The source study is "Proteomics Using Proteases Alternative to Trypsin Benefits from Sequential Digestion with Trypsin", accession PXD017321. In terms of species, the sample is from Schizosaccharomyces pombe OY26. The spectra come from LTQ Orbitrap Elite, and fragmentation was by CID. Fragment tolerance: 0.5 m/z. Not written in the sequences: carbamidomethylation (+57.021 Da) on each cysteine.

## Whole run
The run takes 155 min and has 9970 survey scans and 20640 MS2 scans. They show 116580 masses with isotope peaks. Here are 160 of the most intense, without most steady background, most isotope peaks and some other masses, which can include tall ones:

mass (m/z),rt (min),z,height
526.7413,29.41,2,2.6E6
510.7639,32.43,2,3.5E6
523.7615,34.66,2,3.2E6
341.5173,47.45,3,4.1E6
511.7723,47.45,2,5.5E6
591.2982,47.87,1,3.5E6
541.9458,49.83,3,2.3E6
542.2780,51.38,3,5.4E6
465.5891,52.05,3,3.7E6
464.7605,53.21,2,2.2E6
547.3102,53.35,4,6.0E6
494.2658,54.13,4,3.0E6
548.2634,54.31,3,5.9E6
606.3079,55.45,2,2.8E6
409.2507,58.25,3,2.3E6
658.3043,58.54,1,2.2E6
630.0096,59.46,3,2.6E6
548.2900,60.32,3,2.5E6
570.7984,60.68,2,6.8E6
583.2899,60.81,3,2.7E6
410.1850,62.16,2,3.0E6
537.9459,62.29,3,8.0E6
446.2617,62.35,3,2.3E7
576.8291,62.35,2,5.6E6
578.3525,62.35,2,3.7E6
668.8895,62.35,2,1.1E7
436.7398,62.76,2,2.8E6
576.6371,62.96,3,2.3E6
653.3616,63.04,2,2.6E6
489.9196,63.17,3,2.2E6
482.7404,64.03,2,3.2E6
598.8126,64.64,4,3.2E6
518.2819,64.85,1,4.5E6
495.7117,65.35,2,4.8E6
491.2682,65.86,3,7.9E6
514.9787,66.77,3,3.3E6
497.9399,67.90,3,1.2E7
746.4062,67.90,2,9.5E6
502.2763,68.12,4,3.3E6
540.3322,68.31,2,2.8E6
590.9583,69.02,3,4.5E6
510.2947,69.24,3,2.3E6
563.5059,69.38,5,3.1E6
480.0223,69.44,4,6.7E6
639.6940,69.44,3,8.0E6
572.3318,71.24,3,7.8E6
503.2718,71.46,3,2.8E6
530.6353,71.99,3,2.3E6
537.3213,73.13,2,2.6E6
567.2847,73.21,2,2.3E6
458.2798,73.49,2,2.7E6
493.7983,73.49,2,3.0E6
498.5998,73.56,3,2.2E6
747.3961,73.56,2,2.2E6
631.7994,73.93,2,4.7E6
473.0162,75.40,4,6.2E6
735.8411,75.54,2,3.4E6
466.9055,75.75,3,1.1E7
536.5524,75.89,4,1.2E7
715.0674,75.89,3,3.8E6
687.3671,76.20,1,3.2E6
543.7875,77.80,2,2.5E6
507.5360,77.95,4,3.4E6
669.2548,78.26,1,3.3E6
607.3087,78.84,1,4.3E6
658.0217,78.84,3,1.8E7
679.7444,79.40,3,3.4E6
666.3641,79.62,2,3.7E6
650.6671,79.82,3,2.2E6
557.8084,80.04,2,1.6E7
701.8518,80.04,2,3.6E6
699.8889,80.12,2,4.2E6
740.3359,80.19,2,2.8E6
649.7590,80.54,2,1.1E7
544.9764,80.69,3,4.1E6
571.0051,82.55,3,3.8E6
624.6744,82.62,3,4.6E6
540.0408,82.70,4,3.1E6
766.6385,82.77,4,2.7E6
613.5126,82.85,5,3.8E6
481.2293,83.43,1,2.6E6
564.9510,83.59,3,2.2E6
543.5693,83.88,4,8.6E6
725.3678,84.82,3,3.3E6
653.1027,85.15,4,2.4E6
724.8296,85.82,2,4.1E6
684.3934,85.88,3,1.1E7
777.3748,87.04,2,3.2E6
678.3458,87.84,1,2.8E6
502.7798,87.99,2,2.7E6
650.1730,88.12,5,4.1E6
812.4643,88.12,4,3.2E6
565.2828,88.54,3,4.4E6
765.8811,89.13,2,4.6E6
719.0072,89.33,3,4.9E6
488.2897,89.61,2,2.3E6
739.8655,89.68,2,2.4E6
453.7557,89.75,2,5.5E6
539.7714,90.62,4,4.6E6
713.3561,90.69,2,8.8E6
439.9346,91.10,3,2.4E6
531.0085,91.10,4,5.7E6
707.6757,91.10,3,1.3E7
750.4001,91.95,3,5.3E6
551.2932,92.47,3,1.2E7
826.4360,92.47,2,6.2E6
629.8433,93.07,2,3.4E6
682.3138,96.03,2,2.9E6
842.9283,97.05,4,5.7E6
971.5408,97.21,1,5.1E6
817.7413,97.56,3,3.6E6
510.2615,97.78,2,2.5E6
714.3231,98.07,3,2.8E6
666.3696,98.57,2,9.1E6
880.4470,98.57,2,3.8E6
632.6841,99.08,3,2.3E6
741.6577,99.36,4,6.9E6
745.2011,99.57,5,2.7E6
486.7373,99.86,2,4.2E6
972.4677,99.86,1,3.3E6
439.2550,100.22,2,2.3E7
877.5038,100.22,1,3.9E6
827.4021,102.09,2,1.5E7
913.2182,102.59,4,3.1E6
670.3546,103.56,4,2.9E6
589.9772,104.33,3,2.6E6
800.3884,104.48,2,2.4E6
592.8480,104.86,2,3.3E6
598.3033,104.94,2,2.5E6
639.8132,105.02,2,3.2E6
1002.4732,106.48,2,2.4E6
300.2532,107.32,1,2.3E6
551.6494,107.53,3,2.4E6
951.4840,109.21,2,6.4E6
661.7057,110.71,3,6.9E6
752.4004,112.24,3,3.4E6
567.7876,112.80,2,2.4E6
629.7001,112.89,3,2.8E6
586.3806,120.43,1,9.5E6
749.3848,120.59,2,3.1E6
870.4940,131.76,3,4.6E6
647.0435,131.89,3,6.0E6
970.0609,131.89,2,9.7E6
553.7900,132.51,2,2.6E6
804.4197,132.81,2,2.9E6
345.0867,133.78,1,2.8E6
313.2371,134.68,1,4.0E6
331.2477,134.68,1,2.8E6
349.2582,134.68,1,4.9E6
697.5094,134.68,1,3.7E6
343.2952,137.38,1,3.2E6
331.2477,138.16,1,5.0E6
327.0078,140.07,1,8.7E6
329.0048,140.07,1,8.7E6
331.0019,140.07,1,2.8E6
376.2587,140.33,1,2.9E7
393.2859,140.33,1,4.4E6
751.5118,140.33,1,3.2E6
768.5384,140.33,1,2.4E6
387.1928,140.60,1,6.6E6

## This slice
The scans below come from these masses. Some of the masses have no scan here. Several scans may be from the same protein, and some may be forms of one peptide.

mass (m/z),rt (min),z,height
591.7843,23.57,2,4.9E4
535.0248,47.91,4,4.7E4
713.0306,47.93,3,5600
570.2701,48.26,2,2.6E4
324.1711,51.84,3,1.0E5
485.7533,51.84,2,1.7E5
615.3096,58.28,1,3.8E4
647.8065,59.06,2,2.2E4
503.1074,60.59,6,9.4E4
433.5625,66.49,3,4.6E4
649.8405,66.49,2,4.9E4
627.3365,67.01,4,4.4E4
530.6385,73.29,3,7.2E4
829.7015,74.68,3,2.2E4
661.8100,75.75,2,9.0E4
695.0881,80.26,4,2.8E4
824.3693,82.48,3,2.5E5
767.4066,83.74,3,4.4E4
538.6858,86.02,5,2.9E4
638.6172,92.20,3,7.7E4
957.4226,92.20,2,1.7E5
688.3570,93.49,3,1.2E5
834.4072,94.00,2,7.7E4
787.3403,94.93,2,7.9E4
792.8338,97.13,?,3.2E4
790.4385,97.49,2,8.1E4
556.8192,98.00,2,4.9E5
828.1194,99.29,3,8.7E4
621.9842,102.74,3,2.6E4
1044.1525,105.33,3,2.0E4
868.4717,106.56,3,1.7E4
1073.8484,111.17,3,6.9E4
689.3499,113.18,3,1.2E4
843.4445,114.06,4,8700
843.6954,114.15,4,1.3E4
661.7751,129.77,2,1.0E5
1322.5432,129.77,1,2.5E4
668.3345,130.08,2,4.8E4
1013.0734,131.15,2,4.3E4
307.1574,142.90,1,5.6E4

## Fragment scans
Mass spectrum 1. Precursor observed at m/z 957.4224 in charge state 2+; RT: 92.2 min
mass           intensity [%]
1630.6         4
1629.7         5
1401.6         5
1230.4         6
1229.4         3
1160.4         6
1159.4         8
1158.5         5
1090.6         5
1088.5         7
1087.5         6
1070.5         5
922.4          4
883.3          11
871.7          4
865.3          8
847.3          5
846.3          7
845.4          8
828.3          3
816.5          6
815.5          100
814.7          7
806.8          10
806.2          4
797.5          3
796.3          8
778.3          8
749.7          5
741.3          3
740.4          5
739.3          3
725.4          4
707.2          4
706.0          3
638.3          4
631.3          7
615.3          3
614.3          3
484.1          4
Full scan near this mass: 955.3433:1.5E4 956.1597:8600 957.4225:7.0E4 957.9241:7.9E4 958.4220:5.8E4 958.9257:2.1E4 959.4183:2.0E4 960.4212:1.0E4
Shortlist:
- DGLPMGNAAELCAEEHSI [fairly confident, 90%]
Fragment matches: 614.3: y5+ | 615.3: y11++ | 739.3: b8-NH3+ | 828.3: y7-NH3+ | 845.4: y7+ | 883.3: b17-NH3++ or b17-H2O++ | 1087.5: y9+ | 1158.5: y10+ | 1401.6: a14+

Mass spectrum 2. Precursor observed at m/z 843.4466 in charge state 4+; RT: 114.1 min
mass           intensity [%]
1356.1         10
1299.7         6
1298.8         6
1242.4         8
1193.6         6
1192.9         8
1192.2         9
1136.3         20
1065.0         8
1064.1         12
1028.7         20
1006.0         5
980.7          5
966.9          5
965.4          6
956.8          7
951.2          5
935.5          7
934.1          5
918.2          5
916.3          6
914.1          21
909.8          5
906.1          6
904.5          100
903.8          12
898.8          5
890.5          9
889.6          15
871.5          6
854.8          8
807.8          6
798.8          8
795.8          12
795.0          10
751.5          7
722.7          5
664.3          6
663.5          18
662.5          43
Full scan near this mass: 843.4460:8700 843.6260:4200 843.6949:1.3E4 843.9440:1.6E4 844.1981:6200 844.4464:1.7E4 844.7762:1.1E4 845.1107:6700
Shortlist:
- DLIDNGASRELQMIDRVQSQLVNLPINRY [fairly confident, 90%]
Fragment matches: 662.5: y5+ | 663.5: y5+ iso1 | 871.5: y7-H2O+ | 889.6: y7+ | 890.5: y7+ iso1 | 1064.1: b28+++ | 1192.2: b21++ | 1299.7: y11-NH3+

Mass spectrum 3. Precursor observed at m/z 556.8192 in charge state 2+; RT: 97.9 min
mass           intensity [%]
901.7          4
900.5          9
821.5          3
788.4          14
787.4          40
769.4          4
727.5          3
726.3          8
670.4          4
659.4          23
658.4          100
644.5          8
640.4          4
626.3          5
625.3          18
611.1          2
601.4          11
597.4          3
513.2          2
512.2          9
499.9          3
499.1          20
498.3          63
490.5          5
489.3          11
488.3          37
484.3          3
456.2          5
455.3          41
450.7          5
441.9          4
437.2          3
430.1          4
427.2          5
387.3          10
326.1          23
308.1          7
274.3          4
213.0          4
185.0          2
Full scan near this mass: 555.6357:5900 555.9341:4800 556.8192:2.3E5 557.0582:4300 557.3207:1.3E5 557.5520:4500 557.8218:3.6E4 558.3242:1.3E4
Shortlist:
- DPLEGLTLRV [confident, 99%]
Fragment matches: 185.0: a2+ | 213.0: b2+ | 274.3: y2+ | 308.1: b3-H2O+ | 326.1: b3+ | 387.3: y3+ | 427.2: a4+ | 437.2: b4-H2O+ | 450.7: y8++ | 455.3: b4+ | 456.2: b4+ iso1 | 484.3: a5+ | 488.3: y4+ | 489.3: y4+ iso1 | 498.3: b9++ | 512.2: b5+ | 513.2: b5+ iso1 | 597.4: a6+ | 601.4: y5+ | 625.3: b6+ | 626.3: b6+ iso1 | 640.4: y6-H2O+ | 658.4: y6+ | 659.4: y6+ iso1 | 726.3: b7+ | 769.4: y7-H2O+ | 787.4: y7+ | 788.4: y7+ iso1 | 821.5: b8-H2O+ | 900.5: y8+ | 901.7: y8+ iso1

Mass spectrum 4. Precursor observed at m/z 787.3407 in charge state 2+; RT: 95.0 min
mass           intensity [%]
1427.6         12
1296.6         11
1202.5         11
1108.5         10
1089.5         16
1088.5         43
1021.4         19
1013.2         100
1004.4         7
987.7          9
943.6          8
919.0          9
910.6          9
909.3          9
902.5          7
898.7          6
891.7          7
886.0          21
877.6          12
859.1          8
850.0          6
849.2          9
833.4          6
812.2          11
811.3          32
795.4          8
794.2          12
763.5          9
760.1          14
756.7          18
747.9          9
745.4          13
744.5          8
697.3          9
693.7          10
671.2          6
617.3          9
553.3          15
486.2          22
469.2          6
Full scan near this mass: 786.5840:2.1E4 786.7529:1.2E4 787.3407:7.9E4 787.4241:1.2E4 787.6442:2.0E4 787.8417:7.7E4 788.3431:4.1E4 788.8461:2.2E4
Shortlist:
- DQQNPNNPLSGMMQ [confident, 99%]
Fragment matches: 469.2: b4-NH3+ | 486.2: b4+ | 553.3: y5+ | 697.3: b6+ | 745.4: y7-H2O+ | 763.5: y7+ | 794.2: b7-NH3+ | 795.4: b7-NH3+ iso1 | 811.3: b7+ | 812.2: b7+ iso1 | 1004.4: b9-NH3+ | 1021.4: b9+ | 1088.5: y10+ | 1089.5: y10+ iso1 | 1108.5: b10+ | 1202.5: y11+ | 1296.6: b12+ | 1427.6: b13+

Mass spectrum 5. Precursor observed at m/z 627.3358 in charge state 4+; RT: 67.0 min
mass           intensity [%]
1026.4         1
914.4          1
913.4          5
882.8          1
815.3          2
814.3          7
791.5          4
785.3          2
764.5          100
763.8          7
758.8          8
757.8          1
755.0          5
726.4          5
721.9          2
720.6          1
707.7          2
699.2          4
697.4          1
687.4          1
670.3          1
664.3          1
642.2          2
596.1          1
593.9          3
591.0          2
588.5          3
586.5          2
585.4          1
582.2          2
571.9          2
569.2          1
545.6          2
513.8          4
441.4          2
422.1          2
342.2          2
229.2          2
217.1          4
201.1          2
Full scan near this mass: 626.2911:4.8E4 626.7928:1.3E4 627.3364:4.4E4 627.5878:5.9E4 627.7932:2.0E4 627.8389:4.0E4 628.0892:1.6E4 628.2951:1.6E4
Shortlist:
- DPNMDVLKKVPTETGIDAKPIPQ [tentative, 40%]
- anything else [tentative, 60%]
Fragment matches: 913.4: b8+ | 914.4: b8+ iso1

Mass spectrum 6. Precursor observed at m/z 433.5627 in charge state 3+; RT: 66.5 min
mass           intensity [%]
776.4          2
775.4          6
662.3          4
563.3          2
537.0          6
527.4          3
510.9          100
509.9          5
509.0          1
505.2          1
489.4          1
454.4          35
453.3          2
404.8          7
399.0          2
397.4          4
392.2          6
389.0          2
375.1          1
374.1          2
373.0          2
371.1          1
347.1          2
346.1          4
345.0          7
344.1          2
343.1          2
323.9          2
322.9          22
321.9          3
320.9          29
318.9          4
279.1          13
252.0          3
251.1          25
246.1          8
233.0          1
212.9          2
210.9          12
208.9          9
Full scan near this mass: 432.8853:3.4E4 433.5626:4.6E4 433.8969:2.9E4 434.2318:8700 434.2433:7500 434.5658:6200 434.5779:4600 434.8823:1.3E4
Shortlist:
- DYIVFRGSDVK [confident, 99%]
Fragment matches: 246.1: y2+ | 251.1: a2+ | 279.1: b2+ | 392.2: b3+ | 404.8: y7++ | 454.4: y8++ | 510.9: y9++ | 527.4: b9++

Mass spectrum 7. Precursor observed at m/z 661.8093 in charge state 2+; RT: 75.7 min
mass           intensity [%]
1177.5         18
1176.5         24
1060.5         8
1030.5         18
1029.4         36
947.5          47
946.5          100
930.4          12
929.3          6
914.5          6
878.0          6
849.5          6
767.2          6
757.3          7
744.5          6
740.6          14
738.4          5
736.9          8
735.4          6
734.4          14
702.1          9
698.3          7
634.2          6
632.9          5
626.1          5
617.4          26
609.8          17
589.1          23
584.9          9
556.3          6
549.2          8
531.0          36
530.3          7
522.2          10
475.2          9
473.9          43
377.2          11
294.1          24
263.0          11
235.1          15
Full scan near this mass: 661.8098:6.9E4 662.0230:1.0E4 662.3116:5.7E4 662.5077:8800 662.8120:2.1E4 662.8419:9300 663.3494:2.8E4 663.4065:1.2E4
Shortlist:
- DFNPDANRVFQ [confident, 99%]
Fragment matches: 235.1: a2+ | 263.0: b2+ | 294.1: y2+ | 377.2: b3+ | 473.9: y8++ | 531.0: y9++ | 549.2: y4+ | 589.1: b5+ | 734.4: y6+ | 735.4: y6+ iso1 | 757.3: b7-NH3+ | 849.5: y7+ | 930.4: b8+ | 946.5: y8+ | 947.5: y8+ iso1 | 1029.4: b9+ | 1030.5: b9+ iso1 | 1060.5: y9+ | 1176.5: b10+ | 1177.5: b10+ iso1

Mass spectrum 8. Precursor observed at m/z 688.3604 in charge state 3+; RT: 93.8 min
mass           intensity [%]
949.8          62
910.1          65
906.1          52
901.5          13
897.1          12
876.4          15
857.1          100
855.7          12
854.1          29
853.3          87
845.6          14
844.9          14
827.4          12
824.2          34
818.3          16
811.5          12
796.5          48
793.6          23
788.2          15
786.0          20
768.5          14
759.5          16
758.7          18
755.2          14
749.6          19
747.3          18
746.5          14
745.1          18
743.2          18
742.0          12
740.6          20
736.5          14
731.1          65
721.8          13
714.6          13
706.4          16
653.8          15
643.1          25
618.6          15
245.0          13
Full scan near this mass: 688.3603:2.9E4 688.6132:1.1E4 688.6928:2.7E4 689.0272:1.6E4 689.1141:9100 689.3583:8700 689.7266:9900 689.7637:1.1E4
Shortlist:
- DELNMTGNALKGSRPILSF [fairly confident, 90%]
Fragment matches: 245.0: b2+ | 731.1: y14++ | 796.5: y15++ | 853.3: y16++ | 876.4: y8+ | 897.1: b17-H2O++ | 906.1: b17++ | 910.1: y17++ | 949.8: b18++

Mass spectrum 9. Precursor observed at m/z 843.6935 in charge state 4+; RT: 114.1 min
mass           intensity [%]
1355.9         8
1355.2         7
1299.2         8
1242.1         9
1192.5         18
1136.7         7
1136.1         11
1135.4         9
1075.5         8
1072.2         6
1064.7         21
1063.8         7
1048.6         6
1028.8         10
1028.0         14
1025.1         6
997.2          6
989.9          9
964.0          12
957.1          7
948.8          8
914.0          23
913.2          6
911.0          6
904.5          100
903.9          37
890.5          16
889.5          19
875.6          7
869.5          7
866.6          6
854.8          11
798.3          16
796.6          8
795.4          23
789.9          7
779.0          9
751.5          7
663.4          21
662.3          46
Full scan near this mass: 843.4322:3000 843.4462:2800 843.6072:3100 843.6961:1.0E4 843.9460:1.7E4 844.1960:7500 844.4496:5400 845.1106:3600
Shortlist:
- DLIDNGASRELQMIDRVQSQLVNLPINRY at M+1 [leaning, 70%]
- DLIDN(deam)GASRELQMIDRVQSQLVNLPINRY [doubtful, 5%]
- DLIDNGASRELQMIDRVQSQ(deam)LVNLPINRY [doubtful, 5%]
- anything else [doubtful, 20%]
The 1 Da shift has two readings: isotope or deamidation.
Fragment matches, taking the likeliest candidate: 662.3: y5+ | 663.4: y5+ iso1 | 779.0: b14++ | 795.4: b21+++ | 889.5: y7+ | 903.9: b24+++ | 964.0: b17++ | 1028.0: b18++ | 1136.1: b20++ | 1192.5: b21++ | 1242.1: b22++ | 1355.2: b24++

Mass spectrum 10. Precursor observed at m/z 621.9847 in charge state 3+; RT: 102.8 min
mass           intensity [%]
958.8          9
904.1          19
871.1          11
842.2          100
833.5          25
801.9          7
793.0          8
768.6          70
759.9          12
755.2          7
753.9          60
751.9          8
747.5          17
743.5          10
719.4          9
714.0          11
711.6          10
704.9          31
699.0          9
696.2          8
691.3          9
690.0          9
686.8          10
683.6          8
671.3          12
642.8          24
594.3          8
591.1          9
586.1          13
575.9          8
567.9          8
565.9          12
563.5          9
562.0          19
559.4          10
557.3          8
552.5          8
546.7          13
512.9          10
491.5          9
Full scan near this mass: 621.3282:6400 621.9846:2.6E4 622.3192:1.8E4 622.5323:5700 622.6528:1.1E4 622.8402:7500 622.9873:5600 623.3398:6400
Shortlist:
- DFVNSAKRYILNNFY [fairly confident, 85%]
- anything else [doubtful, 15%]
Fragment matches: 557.3: y4+ | 711.6: b12++ | 751.9: y12++ | 768.6: b13++ | 842.2: b14++

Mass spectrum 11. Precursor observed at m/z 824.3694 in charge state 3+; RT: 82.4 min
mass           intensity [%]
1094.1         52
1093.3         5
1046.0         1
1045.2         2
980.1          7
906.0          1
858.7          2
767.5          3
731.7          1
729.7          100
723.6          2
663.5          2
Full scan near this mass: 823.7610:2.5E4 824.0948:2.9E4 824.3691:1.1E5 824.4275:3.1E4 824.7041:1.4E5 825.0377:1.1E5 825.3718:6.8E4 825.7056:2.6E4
Shortlist:
- DGLPMGNAAELCAEEHSIDRASQ [tentative, 60%]
- anything else [tentative, 40%]
Fragment matches: 729.7: y20+++ | 858.7: y15++ | 1093.3: y20++

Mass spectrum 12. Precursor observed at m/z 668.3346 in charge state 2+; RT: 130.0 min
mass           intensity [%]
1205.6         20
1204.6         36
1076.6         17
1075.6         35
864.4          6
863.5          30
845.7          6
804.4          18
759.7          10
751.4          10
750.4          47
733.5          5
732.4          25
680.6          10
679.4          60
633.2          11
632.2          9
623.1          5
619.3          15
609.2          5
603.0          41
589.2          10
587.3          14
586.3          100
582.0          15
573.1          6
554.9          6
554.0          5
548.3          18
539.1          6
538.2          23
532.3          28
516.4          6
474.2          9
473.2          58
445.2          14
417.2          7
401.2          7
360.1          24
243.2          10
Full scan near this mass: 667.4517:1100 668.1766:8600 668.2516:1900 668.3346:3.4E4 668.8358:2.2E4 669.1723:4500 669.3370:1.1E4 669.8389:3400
Shortlist:
- (ac)-MEGILAFDREL [confident, 99%]
Fragment matches: 243.2: y2-H2O+ | 360.1: b3+ | 417.2: y3+ | 445.2: a4+ | 473.2: b4+ | 474.2: b4+ iso1 | 532.3: y4+ | 538.2: b9++ | 582.0: y10++ | 586.3: b5+ | 587.3: b5+ iso1 | 603.0: b10++ | 679.4: y5+ | 680.6: y5+ iso1 | 732.4: y6-H2O+ | 733.5: y6-H2O+ iso1 | 750.4: y6+ | 751.4: y6+ iso1 | 804.4: b7+ | 863.5: y7+ | 864.4: y7+ iso1 | 1075.6: b9+ | 1076.6: b9+ iso1 | 1204.6: b10+ | 1205.6: b10+ iso1

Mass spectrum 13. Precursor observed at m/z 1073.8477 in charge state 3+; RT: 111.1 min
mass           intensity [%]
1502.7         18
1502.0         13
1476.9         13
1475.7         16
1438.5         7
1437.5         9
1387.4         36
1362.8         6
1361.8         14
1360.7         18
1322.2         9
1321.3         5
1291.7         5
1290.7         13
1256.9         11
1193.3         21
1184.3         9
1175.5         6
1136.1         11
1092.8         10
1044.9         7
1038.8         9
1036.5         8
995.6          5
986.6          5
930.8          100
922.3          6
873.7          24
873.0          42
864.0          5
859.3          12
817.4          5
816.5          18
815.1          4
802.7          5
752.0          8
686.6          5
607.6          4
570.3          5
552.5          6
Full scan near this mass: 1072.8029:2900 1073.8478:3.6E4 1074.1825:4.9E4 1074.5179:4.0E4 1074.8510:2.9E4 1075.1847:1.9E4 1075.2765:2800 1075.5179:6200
Shortlist:
- DARKVPGFDNLSAMEIDPNLSIQEMTEQA [confident, 99%]
Fragment matches: 552.5: b5-H2O+ | 570.3: b5+ | 607.6: b11++ | 686.6: b13++ | 752.0: b14++ | 816.5: b15++ | 864.0: b16-H2O++ | 873.0: b16++ | 930.8: b17++ | 986.6: b9+ | 1036.5: y9+ | 1092.8: b20++ | 1136.1: b21++ | 1256.9: b23++ | 1321.3: b24++ | 1360.7: y12+ | 1361.8: y12+ iso1 | 1437.5: b26++ | 1475.7: y13+ | 1476.9: y13+ iso1 | 1502.0: b27++ | 1502.7: b14+

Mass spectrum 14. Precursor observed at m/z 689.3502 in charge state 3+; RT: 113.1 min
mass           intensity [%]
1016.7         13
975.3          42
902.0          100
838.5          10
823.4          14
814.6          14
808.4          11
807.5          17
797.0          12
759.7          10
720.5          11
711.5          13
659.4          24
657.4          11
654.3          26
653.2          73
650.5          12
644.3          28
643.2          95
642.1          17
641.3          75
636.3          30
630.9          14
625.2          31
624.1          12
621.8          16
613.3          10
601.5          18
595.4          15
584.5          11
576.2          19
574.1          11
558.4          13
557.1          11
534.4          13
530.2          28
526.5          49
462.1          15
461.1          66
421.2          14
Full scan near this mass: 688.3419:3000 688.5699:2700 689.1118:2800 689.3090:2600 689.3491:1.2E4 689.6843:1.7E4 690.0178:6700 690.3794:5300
Shortlist:
- DSIKSNPEGSPFSWLRFV [fairly confident, 90%]
Fragment matches: 421.2: y3+ | 526.5: y8++ | 534.4: y4+ | 557.1: b11++ | 584.5: y15+++ | 601.5: b16+++ | 711.5: y12++ | 720.5: y5+ | 807.5: y6+ | 814.6: b15-H2O++ | 823.4: b15++ | 975.3: b17++

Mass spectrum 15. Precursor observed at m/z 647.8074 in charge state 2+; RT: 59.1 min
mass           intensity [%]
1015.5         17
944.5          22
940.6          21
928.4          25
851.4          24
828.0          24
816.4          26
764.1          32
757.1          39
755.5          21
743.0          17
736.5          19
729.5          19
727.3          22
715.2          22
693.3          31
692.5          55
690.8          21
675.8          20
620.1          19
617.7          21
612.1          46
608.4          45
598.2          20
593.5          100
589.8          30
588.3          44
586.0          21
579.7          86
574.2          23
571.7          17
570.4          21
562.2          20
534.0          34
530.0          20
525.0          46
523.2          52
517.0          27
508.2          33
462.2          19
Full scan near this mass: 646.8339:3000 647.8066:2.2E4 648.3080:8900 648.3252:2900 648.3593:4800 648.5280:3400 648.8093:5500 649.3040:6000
Shortlist:
- DLTNSLQRSCT [confident, 99%]
Fragment matches: 508.2: b9++ | 523.2: y4+ | 534.0: y9++ | 588.3: b10++ | 764.1: y6+ | 851.4: y7+ | 928.4: b8+ | 1015.5: b9+

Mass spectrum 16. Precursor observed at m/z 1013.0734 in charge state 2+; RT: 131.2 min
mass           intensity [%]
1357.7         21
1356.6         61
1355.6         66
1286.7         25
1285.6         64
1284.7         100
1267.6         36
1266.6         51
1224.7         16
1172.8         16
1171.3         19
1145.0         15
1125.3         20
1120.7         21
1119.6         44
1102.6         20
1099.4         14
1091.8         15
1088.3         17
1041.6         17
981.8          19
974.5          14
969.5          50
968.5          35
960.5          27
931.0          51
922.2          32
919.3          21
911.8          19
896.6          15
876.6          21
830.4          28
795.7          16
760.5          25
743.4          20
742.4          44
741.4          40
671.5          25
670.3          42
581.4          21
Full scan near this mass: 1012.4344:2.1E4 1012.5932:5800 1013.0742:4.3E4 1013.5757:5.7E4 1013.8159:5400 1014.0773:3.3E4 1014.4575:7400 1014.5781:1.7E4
Shortlist:
- DLRVIESLNMIAPGTLLVA [fairly confident, 90%]
Fragment matches: 670.3: y7+ | 741.4: y8+ | 968.5: b18++ | 1099.4: y11+ | 1266.6: b11-H2O+ | 1267.6: b11-H2O+ iso1 | 1284.7: b11+ | 1285.6: b11+ iso1 | 1355.6: b12+ | 1356.6: b12+ iso1

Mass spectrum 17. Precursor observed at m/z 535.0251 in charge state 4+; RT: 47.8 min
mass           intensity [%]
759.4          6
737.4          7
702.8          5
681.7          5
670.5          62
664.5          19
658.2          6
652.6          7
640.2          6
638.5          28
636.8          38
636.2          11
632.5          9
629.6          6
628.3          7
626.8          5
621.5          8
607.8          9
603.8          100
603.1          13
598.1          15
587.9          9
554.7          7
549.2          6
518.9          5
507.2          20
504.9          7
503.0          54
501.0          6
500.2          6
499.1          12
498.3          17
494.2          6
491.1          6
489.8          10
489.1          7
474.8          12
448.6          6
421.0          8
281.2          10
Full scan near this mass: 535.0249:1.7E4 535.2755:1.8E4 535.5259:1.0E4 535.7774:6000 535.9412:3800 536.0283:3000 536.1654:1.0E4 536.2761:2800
Shortlist:
- (ac)-STVYKLKTSERAPKNEDE [fairly confident, 95%]
Fragment matches: 587.9: y10++ | 603.8: y15+++ | 621.5: b5+ | 638.5: y11++ | 670.5: y17+++

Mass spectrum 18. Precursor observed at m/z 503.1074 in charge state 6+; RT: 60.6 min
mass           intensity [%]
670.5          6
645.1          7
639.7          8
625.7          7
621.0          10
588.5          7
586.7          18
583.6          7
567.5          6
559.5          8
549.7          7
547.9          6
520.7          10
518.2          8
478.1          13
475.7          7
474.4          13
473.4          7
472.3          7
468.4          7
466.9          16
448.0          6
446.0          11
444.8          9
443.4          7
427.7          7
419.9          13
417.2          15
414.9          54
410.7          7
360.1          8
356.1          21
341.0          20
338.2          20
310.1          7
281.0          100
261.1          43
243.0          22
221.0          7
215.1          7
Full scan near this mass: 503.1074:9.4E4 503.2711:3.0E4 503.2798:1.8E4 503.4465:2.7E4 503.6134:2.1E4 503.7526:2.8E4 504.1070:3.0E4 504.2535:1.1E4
Shortlist:
- SSKSGLFLPLSSVITSYNENTNLSLKTI [tentative, 60%]
- anything else [tentative, 40%]
Fragment matches: 281.0: b6++ | 474.4: y4+

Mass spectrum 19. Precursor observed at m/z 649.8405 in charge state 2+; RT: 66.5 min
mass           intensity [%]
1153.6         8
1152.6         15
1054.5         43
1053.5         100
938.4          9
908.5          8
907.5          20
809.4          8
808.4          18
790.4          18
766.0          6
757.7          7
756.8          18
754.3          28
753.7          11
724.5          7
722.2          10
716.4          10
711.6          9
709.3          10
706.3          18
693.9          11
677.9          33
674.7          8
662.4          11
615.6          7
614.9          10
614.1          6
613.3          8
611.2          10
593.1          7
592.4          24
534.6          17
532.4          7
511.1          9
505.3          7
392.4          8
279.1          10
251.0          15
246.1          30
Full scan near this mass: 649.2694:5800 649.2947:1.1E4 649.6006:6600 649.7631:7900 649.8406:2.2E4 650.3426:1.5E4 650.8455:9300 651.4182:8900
The same neutral mass as scan 6, at another charge and at about the same time. Shared peaks include that scan's b2+, y2+ and y9++.
Shortlist:
- DYIVFRGSDVK [confident, 99%]
Fragment matches: 246.1: y2+ | 251.0: a2+ | 279.1: b2+ | 505.3: y5+ | 511.1: y9++ | 592.4: y10++ | 790.4: y7-H2O+ | 808.4: y7+ | 809.4: y7+ iso1 | 907.5: y8+ | 908.5: y8+ iso1 | 938.4: b8+ | 1053.5: b9+ | 1054.5: b9+ iso1 | 1152.6: b10+ | 1153.6: b10+ iso1

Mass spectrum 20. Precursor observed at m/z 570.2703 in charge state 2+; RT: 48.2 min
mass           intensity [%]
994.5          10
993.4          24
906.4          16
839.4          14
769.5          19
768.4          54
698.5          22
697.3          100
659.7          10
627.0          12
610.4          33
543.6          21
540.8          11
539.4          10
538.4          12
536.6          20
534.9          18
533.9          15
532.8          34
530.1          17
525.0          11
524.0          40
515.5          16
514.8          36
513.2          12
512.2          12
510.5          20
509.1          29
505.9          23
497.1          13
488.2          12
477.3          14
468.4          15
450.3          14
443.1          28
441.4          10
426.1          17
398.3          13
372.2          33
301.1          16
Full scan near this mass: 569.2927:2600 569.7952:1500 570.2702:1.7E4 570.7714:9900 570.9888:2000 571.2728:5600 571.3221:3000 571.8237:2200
Shortlist:
- DANAASTKFSAG [confident, 99%]
Fragment matches: 301.1: b3+ | 372.2: b4+ | 426.1: b5-NH3+ | 443.1: b5+ | 477.3: y10++ | 509.1: y5+ | 512.2: b6-H2O+ | 530.1: b6+ | 532.8: b11++ | 610.4: y6+ | 697.3: y7+ | 698.5: y7+ iso1 | 768.4: y8+ | 769.5: y8+ iso1 | 839.4: y9+ | 906.4: b9+ | 993.4: b10+ | 994.5: b10+ iso1

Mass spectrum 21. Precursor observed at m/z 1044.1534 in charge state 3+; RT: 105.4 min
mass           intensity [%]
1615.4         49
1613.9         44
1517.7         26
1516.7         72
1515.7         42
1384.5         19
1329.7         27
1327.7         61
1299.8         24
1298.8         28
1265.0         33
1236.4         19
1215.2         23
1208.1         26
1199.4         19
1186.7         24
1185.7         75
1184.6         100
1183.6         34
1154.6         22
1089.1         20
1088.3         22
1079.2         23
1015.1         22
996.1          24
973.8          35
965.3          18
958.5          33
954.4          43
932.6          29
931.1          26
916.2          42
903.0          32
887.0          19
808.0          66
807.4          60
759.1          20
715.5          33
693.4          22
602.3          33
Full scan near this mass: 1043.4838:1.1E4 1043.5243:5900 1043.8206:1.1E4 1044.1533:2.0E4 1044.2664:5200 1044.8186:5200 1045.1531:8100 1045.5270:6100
Shortlist:
- DAFRCSGCPYIGMPAFNPGDTVILAENR at M+2 [fairly confident, 85%]
- anything else [doubtful, 15%]
Fragment matches: 602.3: y5+ | 715.5: y6+ | 759.1: y14++ | 916.2: b16++ | 932.6: y25+++ | 954.4: b8+ | 958.5: y18++ | 1079.2: y20-H2O++ | 1088.3: y20++ | 1184.6: y11+ | 1185.7: y11+ iso1 | 1298.8: y12+ | 1299.8: y12+ iso1 | 1327.7: b11+ | 1384.5: b12+ | 1515.7: b13+ | 1516.7: y14+ | 1517.7: y14+ iso1 | 1613.9: y15+

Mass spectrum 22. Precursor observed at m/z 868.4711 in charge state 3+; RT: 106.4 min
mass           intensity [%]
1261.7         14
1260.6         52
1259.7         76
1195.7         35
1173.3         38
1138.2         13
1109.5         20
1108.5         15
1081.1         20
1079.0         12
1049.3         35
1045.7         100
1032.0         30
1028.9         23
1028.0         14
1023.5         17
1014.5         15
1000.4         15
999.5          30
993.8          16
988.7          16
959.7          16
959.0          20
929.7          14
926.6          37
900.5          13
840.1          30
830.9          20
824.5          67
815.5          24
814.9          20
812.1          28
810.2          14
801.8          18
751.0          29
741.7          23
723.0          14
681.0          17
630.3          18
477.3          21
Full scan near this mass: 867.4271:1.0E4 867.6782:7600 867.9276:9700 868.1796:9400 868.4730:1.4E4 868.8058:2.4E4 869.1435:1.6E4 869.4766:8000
Shortlist: no peptide assigned

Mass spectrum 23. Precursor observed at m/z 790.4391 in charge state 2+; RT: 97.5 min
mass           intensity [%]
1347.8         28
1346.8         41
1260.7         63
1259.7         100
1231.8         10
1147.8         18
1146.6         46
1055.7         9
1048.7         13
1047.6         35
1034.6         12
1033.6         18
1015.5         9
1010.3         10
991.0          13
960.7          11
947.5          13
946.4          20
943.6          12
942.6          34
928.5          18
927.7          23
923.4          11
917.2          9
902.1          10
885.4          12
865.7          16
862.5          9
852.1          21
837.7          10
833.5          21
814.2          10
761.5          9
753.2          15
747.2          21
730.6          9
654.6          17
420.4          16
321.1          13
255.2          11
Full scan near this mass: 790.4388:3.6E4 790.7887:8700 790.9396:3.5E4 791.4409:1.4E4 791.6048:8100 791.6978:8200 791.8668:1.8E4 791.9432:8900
Shortlist:
- (ac)-TEFIGSRISLISKS [confident, 99%]
Fragment matches: 255.2: b2-H2O+ | 321.1: y3+ | 420.4: b3+ | 654.6: y12++ | 833.5: b7+ | 946.4: b8+ | 947.5: b8+ iso1 | 1015.5: b9-H2O+ | 1033.6: b9+ | 1034.6: b9+ iso1 | 1047.6: y10+ | 1048.7: y10+ iso1 | 1146.6: b10+ | 1259.7: b11+ | 1260.7: b11+ iso1 | 1346.8: b12+ | 1347.8: b12+ iso1

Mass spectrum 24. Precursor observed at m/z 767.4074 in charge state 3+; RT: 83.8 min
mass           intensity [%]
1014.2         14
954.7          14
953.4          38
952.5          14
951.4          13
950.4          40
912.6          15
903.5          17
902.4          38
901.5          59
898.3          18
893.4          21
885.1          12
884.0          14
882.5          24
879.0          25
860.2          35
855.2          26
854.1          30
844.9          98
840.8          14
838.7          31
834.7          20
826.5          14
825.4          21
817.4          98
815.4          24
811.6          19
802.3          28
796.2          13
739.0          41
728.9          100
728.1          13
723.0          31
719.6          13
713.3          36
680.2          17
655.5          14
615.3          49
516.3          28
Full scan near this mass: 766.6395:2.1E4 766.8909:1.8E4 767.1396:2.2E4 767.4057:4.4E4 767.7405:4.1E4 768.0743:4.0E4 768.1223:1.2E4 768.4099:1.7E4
Shortlist:
- DAKIGVAAVCNGGGGASSIVIERV [fairly confident, 90%]
Fragment matches: 516.3: y4+ | 615.3: y5+ | 815.4: y7+ | 825.4: b9+ | 826.5: b9+ iso1 | 884.0: b20-H2O++ | 893.4: b20++ | 902.4: y8+ | 903.5: y8+ iso1 | 1014.2: b22++

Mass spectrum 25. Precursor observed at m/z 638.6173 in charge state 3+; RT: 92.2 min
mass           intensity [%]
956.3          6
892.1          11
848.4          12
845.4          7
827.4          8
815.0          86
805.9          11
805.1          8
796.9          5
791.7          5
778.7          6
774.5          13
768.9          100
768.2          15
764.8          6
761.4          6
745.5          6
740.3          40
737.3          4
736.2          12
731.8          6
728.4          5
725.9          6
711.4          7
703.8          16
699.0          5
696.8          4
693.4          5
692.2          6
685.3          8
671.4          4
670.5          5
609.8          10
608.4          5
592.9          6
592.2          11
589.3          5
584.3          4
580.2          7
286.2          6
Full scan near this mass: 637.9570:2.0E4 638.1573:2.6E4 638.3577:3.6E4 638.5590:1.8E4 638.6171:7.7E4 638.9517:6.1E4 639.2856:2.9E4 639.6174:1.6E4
Shortlist:
- DGLPMGNAAELCAEEHSI [fairly confident, 90%]
Fragment matches: 286.2: b3+ | 805.9: y15-H2O++ | 815.0: y15++ | 845.4: y7+ | 848.4: b16++ | 892.1: b17++ | 956.3: b10+

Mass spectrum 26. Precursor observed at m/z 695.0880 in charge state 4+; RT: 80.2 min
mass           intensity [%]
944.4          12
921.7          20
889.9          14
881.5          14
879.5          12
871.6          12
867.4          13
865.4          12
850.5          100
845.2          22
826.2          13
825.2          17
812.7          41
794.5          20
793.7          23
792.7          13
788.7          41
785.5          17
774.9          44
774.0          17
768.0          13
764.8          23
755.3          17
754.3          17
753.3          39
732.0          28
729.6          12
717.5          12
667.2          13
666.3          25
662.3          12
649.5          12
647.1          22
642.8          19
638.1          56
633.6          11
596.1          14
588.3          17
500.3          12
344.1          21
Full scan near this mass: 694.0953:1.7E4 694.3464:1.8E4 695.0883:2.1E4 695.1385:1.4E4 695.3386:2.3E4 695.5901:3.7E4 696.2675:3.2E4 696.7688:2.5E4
Shortlist:
- DDLLKGKNDEEAEEFYKPKQSFF [confident, 99%]
Fragment matches: 344.1: b3+ | 500.3: b9++ | 729.6: b13++ | 732.0: y18+++ | 753.3: y6+ | 754.3: y6+ iso1 | 793.7: b14++ or b20+++ | 825.2: y13++ | 867.4: b15++ or b8-NH3+ | 881.5: y7+ | 889.9: y14++

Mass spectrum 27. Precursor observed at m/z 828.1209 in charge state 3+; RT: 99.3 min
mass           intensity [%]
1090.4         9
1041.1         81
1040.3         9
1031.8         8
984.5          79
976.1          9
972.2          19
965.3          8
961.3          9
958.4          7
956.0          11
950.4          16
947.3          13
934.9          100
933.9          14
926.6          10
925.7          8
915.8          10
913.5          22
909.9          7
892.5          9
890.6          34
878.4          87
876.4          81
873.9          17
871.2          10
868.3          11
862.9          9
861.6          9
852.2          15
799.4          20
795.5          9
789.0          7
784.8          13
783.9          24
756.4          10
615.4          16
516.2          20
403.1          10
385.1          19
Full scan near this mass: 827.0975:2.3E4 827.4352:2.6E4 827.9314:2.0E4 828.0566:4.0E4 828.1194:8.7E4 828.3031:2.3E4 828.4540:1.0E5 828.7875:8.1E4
Shortlist:
- (ac)-SSSVLVLTSPGFASKEESLKKVF [fairly confident, 90%]
Fragment matches: 385.1: b4-H2O+ | 403.1: b4+ | 516.2: b5+ | 615.4: b6+ | 756.4: y21+++ | 783.9: y14++ | 878.4: y16++ | 934.9: y17++ | 984.5: y18++ | 1031.8: y19-H2O++ | 1090.4: y20++

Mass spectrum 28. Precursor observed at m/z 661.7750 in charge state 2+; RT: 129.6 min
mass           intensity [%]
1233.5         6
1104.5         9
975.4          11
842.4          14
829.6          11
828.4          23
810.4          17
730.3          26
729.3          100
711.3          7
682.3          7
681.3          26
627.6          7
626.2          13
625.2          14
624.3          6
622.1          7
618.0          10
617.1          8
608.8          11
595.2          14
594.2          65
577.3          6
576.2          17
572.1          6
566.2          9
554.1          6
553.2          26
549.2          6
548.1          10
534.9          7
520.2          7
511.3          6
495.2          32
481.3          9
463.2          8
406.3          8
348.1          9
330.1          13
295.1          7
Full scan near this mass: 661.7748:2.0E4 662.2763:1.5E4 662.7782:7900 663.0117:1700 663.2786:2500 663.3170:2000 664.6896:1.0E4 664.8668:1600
Shortlist:
- DDSYLSFFEEA [confident, 99%]
Fragment matches: 330.1: y3-H2O+ | 348.1: y3+ | 463.2: b4-H2O+ | 481.3: b4+ | 495.2: y4+ | 576.2: b5-H2O+ | 577.3: b5-H2O+ iso1 | 594.2: b5+ | 595.2: b5+ iso1 | 624.3: y5-H2O+ | 681.3: b6+ | 682.3: b6+ iso1 | 711.3: y6-H2O+ | 729.3: y6+ | 730.3: y6+ iso1 | 810.4: b7-H2O+ | 828.4: b7+ | 842.4: y7+ | 975.4: b8+ | 1104.5: b9+ | 1233.5: b10+

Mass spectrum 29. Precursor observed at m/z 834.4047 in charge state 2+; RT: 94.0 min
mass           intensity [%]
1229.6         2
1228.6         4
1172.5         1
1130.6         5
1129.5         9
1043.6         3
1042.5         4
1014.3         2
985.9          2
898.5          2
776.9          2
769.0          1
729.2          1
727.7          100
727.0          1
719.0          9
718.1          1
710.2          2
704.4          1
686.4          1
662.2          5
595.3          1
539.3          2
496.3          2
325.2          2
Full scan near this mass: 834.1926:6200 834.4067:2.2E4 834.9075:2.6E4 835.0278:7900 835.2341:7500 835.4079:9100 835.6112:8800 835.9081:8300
Shortlist:
- DVPQVSGSCELNLHL [confident, 99%]
Fragment matches: 496.3: y4+ | 539.3: b5+ | 727.7: y13++ | 1129.5: y10+ | 1130.6: y10+ iso1 | 1228.6: y11+ | 1229.6: y11+ iso1

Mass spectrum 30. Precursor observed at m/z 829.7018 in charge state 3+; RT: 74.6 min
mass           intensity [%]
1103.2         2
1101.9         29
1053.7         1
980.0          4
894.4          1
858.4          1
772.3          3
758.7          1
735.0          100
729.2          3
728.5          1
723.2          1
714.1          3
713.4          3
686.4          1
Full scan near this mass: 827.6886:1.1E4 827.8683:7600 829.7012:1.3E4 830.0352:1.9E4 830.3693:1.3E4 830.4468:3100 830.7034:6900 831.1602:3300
Shortlist:
- DGLPM(ox)GNAAELCAEEHSIDRASQ [tentative, 60%]
- anything else [tentative, 40%]
Fragment matches: 735.0: y20+++ | 772.3: b8+ | 1101.9: y20++

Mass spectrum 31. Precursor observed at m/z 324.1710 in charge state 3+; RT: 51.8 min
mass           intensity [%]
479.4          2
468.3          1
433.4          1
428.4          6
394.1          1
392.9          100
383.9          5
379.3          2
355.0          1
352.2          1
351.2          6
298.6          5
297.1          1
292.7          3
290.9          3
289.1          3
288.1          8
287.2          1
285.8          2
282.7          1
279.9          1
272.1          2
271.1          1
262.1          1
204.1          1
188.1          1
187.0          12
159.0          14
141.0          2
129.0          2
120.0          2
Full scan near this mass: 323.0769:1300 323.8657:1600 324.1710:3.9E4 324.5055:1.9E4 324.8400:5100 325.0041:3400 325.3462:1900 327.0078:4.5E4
Shortlist:
- DAFGTKFGK [confident, 99%]
Fragment matches: 120.0: imm F | 159.0: a2+ | 290.9: y5++ | 351.2: y3+ | 352.2: y3+ iso1 | 392.9: y7++ | 428.4: y8++

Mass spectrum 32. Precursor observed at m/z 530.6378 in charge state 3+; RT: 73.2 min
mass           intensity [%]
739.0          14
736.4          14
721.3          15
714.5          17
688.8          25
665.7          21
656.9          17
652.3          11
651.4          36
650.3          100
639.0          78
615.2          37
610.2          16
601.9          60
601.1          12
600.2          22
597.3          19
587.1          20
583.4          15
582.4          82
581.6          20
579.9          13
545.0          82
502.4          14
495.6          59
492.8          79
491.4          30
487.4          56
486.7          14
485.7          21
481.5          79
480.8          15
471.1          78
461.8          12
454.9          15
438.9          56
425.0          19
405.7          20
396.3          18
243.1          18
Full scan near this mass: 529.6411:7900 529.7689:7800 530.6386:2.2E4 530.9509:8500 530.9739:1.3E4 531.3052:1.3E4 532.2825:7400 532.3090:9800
Shortlist:
- DAIRGHPELVLKEI [fairly confident, 90%]
Fragment matches: 243.1: y2-H2O+ | 438.9: b8++ | 471.1: y8++ | 495.6: b9++ | 502.4: y4+ | 545.0: b10++ | 650.3: b6+ | 651.4: b6+ iso1 | 665.7: b12++ | 714.5: y6+

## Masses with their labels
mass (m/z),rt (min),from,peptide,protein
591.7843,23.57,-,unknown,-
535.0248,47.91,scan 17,(ac)-STVYKLKTSERAPKNEDE,brx1
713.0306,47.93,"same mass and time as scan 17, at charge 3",(ac)-STVYKLKTSERAPKNEDE,brx1
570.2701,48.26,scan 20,DANAASTKFSAG,SPAC27D7.09c
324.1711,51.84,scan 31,DAFGTKFGK,get3
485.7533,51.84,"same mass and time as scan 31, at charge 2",DAFGTKFGK,get3
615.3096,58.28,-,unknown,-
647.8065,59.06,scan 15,DLTNSLQRSCT,SPBC19F5.03
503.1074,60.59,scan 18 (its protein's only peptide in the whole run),SSKSGLFLPLSSVITSYNENTNLSLKTI (uncertain),"ost2, if the peptide is right (rests on one peptide)"
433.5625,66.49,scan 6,DYIVFRGSDVK,sum2
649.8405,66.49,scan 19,DYIVFRGSDVK,sum2
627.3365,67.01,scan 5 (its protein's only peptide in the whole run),DPNMDVLKKVPTETGIDAKPIPQ (only a guess),"mcm2, if the peptide is right (rests on one peptide)"
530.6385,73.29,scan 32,DAIRGHPELVLKEI,SPBC119.03
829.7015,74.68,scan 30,DGLPM(ox)GNAAELCAEEHSIDRASQ (uncertain),"erg10, if the peptide is right"
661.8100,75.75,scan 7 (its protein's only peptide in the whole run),DFNPDANRVFQ,bcp1 (rests on one peptide)
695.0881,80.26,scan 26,DDLLKGKNDEEAEEFYKPKQSFF,sum2
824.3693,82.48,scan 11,DGLPMGNAAELCAEEHSIDRASQ (uncertain),"erg10, if the peptide is right"
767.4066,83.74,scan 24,DAKIGVAAVCNGGGGASSIVIERV,erg10
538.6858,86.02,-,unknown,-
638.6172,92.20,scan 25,DGLPMGNAAELCAEEHSI,erg10
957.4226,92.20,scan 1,DGLPMGNAAELCAEEHSI,erg10
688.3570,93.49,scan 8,DELNMTGNALKGSRPILSF,brx1
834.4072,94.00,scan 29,DVPQVSGSCELNLHL,SPAC27D7.09c
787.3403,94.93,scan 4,DQQNPNNPLSGMMQ,get3
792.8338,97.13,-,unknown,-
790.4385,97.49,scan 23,(ac)-TEFIGSRISLISKS,sum2
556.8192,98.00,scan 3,DPLEGLTLRV,SPAC27D7.09c (or a close relative)
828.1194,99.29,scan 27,(ac)-SSSVLVLTSPGFASKEESLKKVF,dre2
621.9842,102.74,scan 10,DFVNSAKRYILNNFY,SPBC19F5.03
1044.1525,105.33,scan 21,DAFRCSGCPYIGMPAFNPGDTVILAENR at M+2,dre2
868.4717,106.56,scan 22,unknown,-
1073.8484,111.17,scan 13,DARKVPGFDNLSAMEIDPNLSIQEMTEQA,get3
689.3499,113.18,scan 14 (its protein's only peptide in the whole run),DSIKSNPEGSPFSWLRFV,ino80 (rests on one peptide)
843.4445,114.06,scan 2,DLIDNGASRELQMIDRVQSQLVNLPINRY,dre2
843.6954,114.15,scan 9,DLIDNGASRELQMIDRVQSQLVNLPINRY at M+1 (uncertain),"dre2, if the peptide is right"
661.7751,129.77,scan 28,DDSYLSFFEEA,SPAC27D7.09c (or a close relative)
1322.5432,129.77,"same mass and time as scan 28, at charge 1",DDSYLSFFEEA,SPAC27D7.09c (or a close relative)
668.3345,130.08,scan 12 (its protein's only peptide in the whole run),(ac)-MEGILAFDREL,xpo1 (rests on one peptide)
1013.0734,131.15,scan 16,DLRVIESLNMIAPGTLLVA,SPBC119.03
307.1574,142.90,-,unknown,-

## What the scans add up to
- Scans 1, 24 and 25: 2 peptides of Acetyl-CoA acetyltransferase (erg10, Q9UQW6). These scans cover residues 155-172 and 372-395 of its 395 residues. Scans 11 and 30 may belong here too.
- Scans 2, 21 and 27: 3 peptides of Fe-S cluster assembly protein dre2 (dre2, O74821). These scans cover residues 2-53 and 251-278 of its 288 residues. Scan 9 may belong here too.
- Scans 3, 20, 28 and 29: 4 peptides of Uncharacterized but2-like protein C27D7.09c (SPAC27D7.09c, O42663). These scans cover residues 104-115, 272-286 and 363-383 of its 383 residues. 2 of the peptides could also come from a close relative.
- Scans 4, 13 and 31: 3 peptides of ATPase get3 (get3, Q9P7F8). These scans cover residues 63-114 of its 329 residues.
- Scans 6, 19, 23 and 26: 3 peptides of Protein sum2 (sum2, Q9HGL3). These scans cover residues 2-15, 62-72 and 322-344 of its 426 residues.
- Scans 8 and 17: 2 peptides of Ribosome biogenesis protein brx1 (brx1, Q9HGL6). These scans cover residues 2-19 and 133-151 of its 295 residues.
- Scans 10 and 15: 2 peptides of Uncharacterized protein C19F5.03 (SPBC19F5.03, O60162). These scans cover residues 122-132 and 463-477 of its 598 residues.
- Scans 16 and 32: 2 peptides of Probable catechol O-methyltransferase 1 (SPBC119.03, O42898). These scans cover residues 28-41 and 171-189 of its 266 residues.